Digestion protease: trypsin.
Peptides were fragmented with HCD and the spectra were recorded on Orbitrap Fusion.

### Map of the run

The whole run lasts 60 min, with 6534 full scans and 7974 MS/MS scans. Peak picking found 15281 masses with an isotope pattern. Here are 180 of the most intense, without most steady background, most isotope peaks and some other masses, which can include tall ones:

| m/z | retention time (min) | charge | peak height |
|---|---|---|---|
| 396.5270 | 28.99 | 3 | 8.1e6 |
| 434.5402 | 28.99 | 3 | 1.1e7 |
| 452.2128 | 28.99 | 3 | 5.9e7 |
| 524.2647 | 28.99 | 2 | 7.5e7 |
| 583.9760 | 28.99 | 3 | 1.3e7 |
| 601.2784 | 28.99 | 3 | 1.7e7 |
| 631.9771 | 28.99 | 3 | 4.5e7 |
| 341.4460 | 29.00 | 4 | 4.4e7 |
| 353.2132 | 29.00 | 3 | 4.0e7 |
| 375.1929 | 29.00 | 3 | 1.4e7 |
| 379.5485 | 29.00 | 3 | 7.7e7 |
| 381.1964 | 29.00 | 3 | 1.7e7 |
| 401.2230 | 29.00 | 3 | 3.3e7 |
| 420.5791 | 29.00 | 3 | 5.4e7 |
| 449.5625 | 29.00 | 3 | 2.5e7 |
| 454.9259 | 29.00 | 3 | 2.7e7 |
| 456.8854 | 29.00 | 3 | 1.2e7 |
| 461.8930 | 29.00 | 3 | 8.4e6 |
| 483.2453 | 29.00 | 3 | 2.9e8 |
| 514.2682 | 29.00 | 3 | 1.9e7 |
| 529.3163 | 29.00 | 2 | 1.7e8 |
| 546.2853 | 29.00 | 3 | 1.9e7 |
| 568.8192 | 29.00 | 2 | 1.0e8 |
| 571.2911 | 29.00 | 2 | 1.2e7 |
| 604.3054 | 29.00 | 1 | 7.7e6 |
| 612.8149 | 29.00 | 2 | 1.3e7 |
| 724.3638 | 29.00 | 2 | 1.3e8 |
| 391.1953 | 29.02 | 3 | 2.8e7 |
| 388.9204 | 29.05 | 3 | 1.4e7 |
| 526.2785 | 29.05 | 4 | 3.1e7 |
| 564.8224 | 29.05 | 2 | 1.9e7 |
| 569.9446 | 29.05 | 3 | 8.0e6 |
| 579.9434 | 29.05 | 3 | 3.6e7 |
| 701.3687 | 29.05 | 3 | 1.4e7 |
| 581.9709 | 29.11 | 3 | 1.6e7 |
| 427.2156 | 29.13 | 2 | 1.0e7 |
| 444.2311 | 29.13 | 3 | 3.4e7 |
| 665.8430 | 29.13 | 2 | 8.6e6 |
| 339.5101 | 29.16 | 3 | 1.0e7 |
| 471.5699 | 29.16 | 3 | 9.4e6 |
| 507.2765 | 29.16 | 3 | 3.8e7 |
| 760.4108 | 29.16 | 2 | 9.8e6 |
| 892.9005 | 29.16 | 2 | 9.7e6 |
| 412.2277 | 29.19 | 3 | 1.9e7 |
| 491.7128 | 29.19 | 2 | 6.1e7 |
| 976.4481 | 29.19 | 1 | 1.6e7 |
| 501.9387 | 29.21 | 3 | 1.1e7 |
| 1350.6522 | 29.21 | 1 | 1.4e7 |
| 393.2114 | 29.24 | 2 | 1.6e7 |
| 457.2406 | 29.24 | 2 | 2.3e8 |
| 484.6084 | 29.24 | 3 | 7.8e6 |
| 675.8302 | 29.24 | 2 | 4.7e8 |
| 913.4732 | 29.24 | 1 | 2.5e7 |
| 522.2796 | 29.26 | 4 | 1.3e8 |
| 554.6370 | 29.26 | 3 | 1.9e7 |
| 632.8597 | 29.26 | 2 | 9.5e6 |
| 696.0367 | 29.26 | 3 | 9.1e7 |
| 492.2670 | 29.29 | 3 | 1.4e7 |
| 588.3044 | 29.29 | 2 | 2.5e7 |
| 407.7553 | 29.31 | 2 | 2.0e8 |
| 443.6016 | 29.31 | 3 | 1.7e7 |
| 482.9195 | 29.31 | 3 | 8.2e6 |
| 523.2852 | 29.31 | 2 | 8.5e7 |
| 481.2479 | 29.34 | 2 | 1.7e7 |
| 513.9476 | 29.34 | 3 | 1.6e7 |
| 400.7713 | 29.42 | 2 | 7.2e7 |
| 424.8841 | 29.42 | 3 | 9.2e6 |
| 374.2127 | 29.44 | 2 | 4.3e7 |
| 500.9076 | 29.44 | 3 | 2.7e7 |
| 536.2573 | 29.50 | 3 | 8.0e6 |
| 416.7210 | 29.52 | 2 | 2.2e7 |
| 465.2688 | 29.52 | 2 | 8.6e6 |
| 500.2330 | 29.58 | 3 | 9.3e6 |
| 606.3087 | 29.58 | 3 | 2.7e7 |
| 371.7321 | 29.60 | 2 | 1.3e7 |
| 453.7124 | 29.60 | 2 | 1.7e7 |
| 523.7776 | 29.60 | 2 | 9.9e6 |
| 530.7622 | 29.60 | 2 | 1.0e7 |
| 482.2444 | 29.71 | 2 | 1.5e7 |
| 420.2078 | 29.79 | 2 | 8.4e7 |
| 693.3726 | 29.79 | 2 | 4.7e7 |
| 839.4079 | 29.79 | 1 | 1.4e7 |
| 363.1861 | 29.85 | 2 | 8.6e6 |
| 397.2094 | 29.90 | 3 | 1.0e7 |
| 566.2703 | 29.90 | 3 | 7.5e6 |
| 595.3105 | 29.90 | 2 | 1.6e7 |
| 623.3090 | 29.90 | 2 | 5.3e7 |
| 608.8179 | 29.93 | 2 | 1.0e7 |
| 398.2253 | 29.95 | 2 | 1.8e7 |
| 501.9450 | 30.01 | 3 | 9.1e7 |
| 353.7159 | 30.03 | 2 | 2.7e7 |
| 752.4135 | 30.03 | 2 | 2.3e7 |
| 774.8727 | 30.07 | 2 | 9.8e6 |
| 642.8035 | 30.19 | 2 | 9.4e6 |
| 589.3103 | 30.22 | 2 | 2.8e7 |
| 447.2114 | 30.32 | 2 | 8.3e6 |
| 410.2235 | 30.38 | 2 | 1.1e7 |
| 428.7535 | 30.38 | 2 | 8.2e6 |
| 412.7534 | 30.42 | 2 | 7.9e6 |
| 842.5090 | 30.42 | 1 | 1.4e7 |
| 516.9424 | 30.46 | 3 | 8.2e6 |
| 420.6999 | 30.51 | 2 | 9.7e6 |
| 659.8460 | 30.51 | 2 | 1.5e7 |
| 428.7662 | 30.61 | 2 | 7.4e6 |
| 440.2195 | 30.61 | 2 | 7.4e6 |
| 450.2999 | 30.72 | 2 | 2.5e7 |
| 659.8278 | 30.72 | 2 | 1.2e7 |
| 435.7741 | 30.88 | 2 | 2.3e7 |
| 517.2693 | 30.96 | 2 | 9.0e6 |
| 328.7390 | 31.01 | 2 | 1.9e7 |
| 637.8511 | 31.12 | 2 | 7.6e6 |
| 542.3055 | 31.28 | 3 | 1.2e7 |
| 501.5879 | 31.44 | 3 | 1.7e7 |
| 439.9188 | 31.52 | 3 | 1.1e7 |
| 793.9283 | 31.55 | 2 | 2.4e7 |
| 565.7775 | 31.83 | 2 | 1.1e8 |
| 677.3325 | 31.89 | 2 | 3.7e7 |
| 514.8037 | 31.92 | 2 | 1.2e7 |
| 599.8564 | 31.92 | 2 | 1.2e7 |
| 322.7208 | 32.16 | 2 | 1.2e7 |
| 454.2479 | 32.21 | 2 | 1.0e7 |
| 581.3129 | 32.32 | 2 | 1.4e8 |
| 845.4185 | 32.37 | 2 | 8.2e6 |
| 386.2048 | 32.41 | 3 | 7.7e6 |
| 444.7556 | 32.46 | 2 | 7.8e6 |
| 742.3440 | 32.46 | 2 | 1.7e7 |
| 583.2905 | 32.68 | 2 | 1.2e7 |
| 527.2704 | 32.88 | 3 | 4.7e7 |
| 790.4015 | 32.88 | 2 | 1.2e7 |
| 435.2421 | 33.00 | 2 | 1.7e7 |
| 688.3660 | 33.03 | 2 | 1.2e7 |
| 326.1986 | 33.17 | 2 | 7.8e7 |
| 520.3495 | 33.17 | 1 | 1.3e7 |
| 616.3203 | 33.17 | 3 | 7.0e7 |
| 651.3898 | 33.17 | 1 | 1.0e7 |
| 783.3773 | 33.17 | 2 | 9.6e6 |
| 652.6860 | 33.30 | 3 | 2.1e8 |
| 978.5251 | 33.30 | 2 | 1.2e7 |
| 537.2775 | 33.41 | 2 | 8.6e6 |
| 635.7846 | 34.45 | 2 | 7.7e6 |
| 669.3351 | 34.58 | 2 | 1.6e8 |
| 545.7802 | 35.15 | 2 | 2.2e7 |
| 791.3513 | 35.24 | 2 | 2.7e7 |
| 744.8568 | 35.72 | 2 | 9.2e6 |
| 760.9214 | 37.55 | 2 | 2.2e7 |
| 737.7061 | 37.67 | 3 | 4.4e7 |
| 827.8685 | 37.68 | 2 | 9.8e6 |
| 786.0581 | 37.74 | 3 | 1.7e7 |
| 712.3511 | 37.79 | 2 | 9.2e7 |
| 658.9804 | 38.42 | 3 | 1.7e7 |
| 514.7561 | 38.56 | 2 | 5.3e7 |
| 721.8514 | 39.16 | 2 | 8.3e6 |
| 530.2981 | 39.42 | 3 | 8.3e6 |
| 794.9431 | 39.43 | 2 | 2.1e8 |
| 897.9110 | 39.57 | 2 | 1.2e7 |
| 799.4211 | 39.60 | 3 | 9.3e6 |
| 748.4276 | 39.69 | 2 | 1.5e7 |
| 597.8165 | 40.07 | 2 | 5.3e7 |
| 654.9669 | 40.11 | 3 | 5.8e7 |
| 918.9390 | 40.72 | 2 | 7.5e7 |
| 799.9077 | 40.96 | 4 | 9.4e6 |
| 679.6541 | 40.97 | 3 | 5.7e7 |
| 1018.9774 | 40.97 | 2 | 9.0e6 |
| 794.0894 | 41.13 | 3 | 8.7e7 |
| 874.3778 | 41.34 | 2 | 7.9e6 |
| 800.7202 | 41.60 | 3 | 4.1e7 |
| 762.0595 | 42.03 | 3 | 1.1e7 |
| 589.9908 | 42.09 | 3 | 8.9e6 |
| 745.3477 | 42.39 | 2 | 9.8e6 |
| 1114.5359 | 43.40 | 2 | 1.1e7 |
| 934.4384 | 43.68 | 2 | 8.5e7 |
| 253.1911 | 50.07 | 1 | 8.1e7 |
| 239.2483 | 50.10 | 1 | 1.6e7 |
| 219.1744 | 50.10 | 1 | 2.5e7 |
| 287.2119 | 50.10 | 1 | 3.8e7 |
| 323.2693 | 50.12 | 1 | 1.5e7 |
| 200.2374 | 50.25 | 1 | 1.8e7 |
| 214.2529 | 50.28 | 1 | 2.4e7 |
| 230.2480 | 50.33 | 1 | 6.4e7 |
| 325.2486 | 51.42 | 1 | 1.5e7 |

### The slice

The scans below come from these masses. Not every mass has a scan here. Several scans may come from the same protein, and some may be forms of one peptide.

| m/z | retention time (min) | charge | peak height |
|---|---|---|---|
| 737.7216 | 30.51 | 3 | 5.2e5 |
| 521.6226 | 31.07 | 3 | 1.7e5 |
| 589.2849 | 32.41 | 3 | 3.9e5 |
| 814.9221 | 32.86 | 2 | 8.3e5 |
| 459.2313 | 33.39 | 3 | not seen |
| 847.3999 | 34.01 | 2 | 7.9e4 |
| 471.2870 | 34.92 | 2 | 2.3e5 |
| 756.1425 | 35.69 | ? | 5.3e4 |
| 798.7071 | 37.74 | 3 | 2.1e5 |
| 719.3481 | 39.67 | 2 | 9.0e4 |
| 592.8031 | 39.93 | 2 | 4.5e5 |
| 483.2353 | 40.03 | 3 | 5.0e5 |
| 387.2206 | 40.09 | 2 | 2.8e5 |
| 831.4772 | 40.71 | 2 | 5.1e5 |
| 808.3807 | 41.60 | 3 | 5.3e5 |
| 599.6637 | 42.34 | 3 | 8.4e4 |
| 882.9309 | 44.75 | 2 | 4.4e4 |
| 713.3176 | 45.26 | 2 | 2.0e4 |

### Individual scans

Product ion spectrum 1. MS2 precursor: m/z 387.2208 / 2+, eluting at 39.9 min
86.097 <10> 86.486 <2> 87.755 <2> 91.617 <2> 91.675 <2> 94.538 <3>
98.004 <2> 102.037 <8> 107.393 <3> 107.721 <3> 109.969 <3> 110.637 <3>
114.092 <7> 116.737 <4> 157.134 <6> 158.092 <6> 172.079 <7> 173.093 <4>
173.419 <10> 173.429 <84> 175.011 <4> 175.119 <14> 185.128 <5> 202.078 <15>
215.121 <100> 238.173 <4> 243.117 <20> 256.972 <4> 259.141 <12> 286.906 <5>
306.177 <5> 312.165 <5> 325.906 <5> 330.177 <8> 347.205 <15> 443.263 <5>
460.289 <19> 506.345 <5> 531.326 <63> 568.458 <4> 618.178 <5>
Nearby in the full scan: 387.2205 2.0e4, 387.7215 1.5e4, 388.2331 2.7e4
Potential peptides: unidentified

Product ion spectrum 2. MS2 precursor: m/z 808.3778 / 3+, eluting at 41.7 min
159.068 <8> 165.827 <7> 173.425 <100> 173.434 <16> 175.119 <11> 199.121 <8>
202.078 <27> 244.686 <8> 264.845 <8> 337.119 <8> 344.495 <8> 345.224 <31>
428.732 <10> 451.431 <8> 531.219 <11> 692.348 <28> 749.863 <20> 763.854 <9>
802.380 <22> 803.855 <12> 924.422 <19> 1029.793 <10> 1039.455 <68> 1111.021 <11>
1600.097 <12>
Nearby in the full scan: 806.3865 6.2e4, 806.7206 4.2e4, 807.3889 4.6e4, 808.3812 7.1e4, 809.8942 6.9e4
Potential peptides: no reliable match

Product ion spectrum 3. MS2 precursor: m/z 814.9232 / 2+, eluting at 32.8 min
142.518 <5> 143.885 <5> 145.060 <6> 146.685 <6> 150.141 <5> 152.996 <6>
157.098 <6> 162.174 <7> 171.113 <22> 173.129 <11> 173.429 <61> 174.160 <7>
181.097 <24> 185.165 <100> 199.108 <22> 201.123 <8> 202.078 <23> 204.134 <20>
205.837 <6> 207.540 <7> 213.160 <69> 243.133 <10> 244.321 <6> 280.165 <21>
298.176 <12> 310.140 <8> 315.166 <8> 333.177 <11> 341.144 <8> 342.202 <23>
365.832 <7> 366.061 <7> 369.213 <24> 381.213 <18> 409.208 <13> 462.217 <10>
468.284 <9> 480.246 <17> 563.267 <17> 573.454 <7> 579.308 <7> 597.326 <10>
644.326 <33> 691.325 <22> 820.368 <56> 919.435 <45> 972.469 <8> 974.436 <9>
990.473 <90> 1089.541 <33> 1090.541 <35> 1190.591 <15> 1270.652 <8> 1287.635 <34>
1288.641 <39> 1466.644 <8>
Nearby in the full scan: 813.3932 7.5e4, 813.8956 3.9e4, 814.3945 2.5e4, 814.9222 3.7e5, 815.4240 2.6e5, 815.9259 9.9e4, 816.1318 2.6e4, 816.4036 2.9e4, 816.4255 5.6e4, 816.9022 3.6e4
Potential peptides: {"VLEPTVAVEQTEEGK": 0.99}
Explained peaks:
* 185.165 = a2
* 990.473 = y9
* 213.160 = b2
* 820.368 = y7
* 919.435 = y8
* 1288.641 = y12 13C
* 1090.541 = y10 13C
* 1287.635 = y12
* 644.326 = y12²⁺
* 1089.541 = y10
* 181.097 = int PT-H2O
* 369.213 = int PTVA
* 342.202 = b3
* 691.325 = y6
* 199.108 = int PT
* 171.113 = int VA
* 280.165 = int PTV-H2O
* 204.134 = y2
* 563.267 = y5
* 1190.591 = y11
* 298.176 = int PTV
* 333.177 = y3
* 173.129 = int TV-CO
* 243.133 = int LE
* 597.326 = int PTVAVE
* 462.217 = y4
* 468.284 = int PTVAV
* 972.469 = y9-H2O
* 201.123 = int TV
* 315.166 = y3-H2O

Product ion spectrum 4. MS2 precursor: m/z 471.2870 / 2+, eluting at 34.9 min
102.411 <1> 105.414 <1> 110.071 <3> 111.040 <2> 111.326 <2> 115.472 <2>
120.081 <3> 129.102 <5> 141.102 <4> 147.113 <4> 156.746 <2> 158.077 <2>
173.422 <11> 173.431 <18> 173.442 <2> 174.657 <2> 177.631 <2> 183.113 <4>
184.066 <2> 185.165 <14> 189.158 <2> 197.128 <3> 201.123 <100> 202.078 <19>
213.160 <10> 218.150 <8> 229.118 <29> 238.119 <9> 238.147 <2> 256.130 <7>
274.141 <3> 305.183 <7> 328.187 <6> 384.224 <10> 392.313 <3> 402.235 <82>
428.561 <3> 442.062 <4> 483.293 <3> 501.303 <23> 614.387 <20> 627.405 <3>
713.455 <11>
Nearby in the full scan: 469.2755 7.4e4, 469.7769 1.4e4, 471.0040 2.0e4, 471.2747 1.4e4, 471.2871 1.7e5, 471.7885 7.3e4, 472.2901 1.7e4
Potential peptides: unknown

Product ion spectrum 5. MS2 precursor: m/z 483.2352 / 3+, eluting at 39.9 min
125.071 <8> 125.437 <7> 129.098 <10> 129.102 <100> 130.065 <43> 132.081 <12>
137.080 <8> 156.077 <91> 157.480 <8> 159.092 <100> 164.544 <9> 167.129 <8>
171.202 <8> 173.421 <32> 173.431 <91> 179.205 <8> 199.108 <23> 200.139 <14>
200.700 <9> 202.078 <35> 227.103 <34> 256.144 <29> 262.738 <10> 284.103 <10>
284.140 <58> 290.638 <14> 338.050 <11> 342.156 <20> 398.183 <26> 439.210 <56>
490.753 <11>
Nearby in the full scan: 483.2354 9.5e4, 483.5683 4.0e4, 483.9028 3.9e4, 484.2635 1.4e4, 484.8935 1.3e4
Potential peptides: {"AKPEPWNWPWH": 0.90}
Explained peaks:
* 159.092 = imm. W
* 156.077 = y1
* 439.210 = y3
* 398.183 = int PWN
* 342.156 = y2
* 200.139 = b2

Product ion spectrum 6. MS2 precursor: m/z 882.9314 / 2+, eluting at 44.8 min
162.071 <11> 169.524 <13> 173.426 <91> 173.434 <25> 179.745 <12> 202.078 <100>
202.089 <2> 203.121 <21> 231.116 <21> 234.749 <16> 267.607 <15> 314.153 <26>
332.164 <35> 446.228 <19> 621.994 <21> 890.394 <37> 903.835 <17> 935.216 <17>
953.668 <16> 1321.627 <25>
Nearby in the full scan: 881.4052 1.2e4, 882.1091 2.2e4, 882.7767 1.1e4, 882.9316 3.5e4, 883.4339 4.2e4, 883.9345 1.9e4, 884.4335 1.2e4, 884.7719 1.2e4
Potential peptides: {"MVTLPFSVPEMSPDSK": 0.90}
Explained peaks:
* 890.394 = y8
* 332.164 = b3
* 314.153 = b3-H2O
* 203.121 = a2
* 231.116 = b2
* 446.228 = y4

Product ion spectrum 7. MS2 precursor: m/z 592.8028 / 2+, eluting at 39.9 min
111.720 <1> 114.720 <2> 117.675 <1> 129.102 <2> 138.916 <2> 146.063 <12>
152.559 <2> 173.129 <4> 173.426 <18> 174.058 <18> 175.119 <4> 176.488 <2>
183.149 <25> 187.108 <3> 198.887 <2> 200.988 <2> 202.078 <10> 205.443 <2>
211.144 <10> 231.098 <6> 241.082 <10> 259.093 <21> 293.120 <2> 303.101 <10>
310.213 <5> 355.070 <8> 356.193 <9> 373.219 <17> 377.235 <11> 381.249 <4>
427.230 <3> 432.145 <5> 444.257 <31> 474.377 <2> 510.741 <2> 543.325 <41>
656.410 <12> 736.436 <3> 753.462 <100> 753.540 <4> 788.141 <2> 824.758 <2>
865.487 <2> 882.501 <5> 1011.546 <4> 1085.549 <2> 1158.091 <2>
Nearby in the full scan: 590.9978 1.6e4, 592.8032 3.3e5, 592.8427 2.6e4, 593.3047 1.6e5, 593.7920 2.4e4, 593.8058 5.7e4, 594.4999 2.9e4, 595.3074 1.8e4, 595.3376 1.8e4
Potential peptides: {"(+42.01)-MEEPIVAPTR": 0.99}
Explained peaks:
* 753.462 = y7
* 543.325 = y5
* 444.257 = y4
* 183.149 = int PI-CO
* 259.093 = int EE
* 174.058 = b1
* 373.219 = y3
* 146.063 = a1
* 656.410 = y6
* 377.235 = y7²⁺
* 303.101 = b2
* 241.082 = int EE-H2O
* 211.144 = int PI
* 356.193 = y3-NH3
* 231.098 = int EE-CO
* 432.145 = b3
* 882.501 = y8
* 310.213 = int PIV
* 175.119 = y1
* 381.249 = int PIVA
* 1011.546 = y9
* 427.230 = y4-NH3
* 736.436 = y7-NH3

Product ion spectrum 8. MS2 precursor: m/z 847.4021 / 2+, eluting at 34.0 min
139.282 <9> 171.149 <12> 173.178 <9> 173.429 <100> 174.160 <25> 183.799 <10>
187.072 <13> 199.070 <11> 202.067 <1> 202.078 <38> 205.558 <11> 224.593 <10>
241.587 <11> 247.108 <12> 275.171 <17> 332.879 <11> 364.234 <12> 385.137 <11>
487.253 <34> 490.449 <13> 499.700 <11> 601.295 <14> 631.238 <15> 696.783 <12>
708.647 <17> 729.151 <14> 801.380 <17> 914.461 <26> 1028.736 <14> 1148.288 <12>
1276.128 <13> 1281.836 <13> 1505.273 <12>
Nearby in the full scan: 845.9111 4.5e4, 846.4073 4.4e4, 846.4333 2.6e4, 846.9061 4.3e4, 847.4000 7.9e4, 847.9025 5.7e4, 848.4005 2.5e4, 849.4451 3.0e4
Potential peptides: no reliable match

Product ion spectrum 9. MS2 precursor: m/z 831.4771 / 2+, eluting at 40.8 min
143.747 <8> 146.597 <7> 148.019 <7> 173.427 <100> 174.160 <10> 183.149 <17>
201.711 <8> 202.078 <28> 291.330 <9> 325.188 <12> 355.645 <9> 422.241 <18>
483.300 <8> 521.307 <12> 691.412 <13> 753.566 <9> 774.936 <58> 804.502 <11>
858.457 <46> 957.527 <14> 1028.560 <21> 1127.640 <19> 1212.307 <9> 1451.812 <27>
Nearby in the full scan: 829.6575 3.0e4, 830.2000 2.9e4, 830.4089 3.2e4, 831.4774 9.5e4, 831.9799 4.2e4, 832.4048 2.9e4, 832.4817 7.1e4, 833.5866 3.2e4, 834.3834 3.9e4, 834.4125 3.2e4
Potential peptides: {"LPPNIVAVPEVTDAVK": 0.90}
Explained peaks:
* 774.936 = y15²⁺
* 858.457 = y8
* 1451.812 = y14
* 1028.560 = y10
* 1127.640 = y11
* 422.241 = b4
* 183.149 = a2
* 957.527 = y9
* 325.188 = int PNI
* 521.307 = int PPNIV
* 804.502 = b8

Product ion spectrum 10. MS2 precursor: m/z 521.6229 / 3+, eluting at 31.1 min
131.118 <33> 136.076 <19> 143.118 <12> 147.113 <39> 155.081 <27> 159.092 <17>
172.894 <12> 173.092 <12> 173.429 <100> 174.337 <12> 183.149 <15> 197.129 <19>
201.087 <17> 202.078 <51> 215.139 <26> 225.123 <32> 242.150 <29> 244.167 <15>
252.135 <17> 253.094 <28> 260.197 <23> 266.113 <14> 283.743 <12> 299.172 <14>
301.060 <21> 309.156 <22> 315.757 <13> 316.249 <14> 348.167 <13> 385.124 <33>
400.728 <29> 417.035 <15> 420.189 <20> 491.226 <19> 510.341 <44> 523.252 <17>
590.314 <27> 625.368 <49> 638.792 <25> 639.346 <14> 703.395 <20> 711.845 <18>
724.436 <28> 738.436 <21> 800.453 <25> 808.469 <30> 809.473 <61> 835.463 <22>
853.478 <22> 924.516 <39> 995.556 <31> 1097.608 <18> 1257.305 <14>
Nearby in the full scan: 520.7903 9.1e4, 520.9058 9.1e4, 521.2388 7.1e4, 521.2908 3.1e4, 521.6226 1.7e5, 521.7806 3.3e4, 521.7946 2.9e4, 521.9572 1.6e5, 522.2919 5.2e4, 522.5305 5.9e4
Potential peptides: {"LQGPATAAEVN(+0.98)HILK": 0.99}
Explained peaks:
* 625.368 = y5
* 510.341 = y4
* 147.113 = y1
* 924.516 = y8
* 225.123 = b2-NH3
* 995.556 = y9
* 242.150 = b2
* 724.436 = y6
* 260.197 = y2
* 853.478 = y7
* 835.463 = y7-H2O
* 639.346 = b7
* 299.172 = b3

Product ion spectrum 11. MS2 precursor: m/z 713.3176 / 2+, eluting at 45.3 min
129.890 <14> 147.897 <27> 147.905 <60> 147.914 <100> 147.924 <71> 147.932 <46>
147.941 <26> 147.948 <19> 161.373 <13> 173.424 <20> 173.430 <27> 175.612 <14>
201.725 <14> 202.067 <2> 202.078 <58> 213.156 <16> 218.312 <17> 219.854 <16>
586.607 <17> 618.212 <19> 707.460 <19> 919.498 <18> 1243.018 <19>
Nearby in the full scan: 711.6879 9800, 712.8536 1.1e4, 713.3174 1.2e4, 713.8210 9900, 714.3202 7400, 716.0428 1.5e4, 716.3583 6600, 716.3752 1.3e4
Potential peptides: unknown

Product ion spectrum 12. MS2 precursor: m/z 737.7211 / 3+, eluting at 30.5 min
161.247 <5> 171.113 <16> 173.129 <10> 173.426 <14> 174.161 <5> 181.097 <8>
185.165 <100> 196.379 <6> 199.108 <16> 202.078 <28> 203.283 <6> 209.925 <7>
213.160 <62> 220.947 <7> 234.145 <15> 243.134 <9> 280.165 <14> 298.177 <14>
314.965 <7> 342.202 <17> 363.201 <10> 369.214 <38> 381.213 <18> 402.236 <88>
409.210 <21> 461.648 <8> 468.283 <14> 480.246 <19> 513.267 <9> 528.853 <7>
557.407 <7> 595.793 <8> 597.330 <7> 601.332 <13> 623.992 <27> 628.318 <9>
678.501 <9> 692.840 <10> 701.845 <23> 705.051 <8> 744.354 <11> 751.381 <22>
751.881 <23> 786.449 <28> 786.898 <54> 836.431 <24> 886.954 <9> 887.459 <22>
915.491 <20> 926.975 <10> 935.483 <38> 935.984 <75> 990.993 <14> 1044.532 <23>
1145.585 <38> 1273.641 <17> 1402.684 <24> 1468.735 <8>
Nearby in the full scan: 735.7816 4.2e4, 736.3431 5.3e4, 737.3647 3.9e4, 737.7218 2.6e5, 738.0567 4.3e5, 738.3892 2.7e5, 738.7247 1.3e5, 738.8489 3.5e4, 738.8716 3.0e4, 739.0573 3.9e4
Relative to scan 3, this peptide measures about 582.31 Da heavier. Recurring here: that scan's b2 and b3. Moved by the same mass: scan 3's y2 to 786.449 (y8 here), y3 to 915.491 (y9 here), y4 to 1044.532 (y10 here), y5 to 1145.585 (y11 here), y6 to 1273.641 (y12 here).
Potential peptides: {"VLEPTVAVEQTEEGKAQPASK": 0.99}
Explained peaks:
* 185.165 = a2
* 402.236 = y4
* 935.984 = y18²⁺ 13C
* 213.160 = b2
* 786.898 = y15²⁺
* 369.214 = int PTVA
* 935.483 = y18²⁺
* 1145.585 = y11
* 786.449 = y8
* 623.992 = y18³⁺
* 836.431 = y16²⁺
* 1402.684 = y13
* 751.881 = y14²⁺ 13C
* 1044.532 = y10
* 701.845 = y13²⁺
* 751.381 = y14²⁺
* 915.491 = y9
* 342.202 = b3
* 1273.641 = y12
* 171.113 = int VA
* 199.108 = int PT
* 234.145 = y2
* 468.283 = int PTVAV
* 280.165 = int PTV-H2O
* 298.177 = int PTV
* 990.993 = y19-H2O²⁺
* 601.332 = y6
* 926.975 = y18-NH3²⁺
* 692.840 = y13-H2O²⁺
* 886.954 = y17²⁺
* 513.267 = y5-NH3
* 628.318 = y12-H2O²⁺
* 243.134 = int LE
* 181.097 = int PT-H2O

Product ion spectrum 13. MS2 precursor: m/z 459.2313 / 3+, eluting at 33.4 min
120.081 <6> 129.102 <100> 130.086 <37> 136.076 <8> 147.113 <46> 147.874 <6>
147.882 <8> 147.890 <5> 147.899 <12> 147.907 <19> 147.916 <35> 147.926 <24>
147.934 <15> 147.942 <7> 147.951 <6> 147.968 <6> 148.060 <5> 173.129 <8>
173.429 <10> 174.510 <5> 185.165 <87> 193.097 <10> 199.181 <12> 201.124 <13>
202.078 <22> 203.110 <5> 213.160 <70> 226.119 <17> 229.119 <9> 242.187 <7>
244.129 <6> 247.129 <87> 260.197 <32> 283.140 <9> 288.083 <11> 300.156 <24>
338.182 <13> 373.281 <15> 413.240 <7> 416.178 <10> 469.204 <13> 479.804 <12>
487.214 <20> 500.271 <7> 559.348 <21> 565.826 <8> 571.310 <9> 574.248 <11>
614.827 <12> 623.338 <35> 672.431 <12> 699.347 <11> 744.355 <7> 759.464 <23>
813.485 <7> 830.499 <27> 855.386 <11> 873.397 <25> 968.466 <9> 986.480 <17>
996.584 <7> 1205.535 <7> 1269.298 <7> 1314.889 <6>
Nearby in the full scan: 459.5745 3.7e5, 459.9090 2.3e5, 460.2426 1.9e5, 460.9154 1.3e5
Potential peptides: unassigned

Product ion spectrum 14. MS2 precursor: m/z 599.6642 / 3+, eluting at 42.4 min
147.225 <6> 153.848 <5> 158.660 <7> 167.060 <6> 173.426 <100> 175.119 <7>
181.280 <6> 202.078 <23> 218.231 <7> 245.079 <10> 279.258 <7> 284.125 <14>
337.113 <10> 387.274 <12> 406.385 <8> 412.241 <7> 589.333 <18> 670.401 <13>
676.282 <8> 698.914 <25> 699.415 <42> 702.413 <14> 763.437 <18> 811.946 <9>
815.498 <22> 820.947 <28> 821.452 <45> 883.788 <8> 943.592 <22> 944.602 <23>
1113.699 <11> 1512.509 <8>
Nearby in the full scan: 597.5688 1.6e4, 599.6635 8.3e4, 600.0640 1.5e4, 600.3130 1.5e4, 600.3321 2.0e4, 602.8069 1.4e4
Potential peptides: {"GVDEGPEGLKLISDVIR": 0.99}
Explained peaks:
* 821.452 = y15²⁺ 13C
* 699.415 = y13²⁺ 13C
* 820.947 = y15²⁺
* 698.914 = y13²⁺
* 944.602 = y8 13C
* 943.592 = y8
* 815.498 = y7
* 589.333 = y5
* 763.437 = y14²⁺
* 284.125 = int EGP
* 702.413 = y6
* 670.401 = y12²⁺
* 387.274 = y3
* 1113.699 = y10
* 811.946 = b16²⁺
* 175.119 = y1

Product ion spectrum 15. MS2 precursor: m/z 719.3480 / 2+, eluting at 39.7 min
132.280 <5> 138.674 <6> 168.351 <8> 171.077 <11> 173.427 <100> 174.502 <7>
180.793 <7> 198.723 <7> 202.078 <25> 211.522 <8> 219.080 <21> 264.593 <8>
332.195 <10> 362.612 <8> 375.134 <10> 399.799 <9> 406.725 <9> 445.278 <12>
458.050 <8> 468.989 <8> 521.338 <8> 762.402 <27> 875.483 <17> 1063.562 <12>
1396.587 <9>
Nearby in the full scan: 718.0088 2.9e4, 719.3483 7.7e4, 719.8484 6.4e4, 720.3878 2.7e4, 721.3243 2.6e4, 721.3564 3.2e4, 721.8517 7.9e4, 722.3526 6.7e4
Potential peptides: {"DMQSTLSETLQGK": 0.90}
Explained peaks:
* 762.402 = y7
* 219.080 = a2
* 875.483 = y8
* 1063.562 = y10
* 445.278 = y4
* 375.134 = b3
* 332.195 = y3

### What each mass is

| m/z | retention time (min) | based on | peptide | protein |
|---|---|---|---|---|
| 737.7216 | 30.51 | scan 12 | VLEPTVAVEQTEEGKAQPASK | Aspartyl/asparaginyl beta-hydroxylase isoform X1 (A0A1S3R0T5) |
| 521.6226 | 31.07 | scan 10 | LQGPATAAEVN(+0.98)HILK | Glycerol-3-phosphate dehydrogenase [NAD(+)] (Q98SJ9) |
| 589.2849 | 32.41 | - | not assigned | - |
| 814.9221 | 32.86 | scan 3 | VLEPTVAVEQTEEGK | Aspartyl/asparaginyl beta-hydroxylase isoform X1 (A0A1S3R0T5) |
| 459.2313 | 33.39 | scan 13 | not assigned | - |
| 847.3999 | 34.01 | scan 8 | not assigned | - |
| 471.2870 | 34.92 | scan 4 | not assigned | - |
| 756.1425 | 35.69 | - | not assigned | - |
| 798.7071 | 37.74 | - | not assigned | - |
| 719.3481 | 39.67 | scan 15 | DMQSTLSETLQGK | Aspartyl/asparaginyl beta-hydroxylase isoform X1 (A0A1S3R0T5) |
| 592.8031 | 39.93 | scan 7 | (+42.01)-MEEPIVAPTR | Aspartyl/asparaginyl beta-hydroxylase isoform X1 (A0A1S3R0T5) |
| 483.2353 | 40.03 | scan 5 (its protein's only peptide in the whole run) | AKPEPWNWPWH | mt-atp8 (rests on one peptide) |
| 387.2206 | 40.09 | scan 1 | not assigned | - |
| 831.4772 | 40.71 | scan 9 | LPPNIVAVPEVTDAVK | Glycerol-3-phosphate dehydrogenase [NAD(+)] (Q98SJ9) |
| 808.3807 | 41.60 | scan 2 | not assigned | - |
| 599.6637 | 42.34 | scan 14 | GVDEGPEGLKLISDVIR | Glycerol-3-phosphate dehydrogenase [NAD(+)] (Q98SJ9) |
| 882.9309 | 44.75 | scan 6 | MVTLPFSVPEMSPDSK | NTPase KAP family P-loop domain-containing protein 1 isoform X1 (A0A1S3SZ70) |
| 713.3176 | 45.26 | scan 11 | not assigned | - |

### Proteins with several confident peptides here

- Scans 3, 7, 12 and 15: 4 peptides of Aspartyl/asparaginyl beta-hydroxylase isoform X1 (LOC106599166, A0A1S3R0T5, Salmo salar). These scans cover residues 1-31 and 79-91 of its 450 residues.
- Scans 9, 10 and 14: 3 peptides of Glycerol-3-phosphate dehydrogenase [NAD(+)] (LOC100136539, Q98SJ9, Salmo salar). These scans cover residues 69-84, 121-137 and 298-312 of its 350 residues.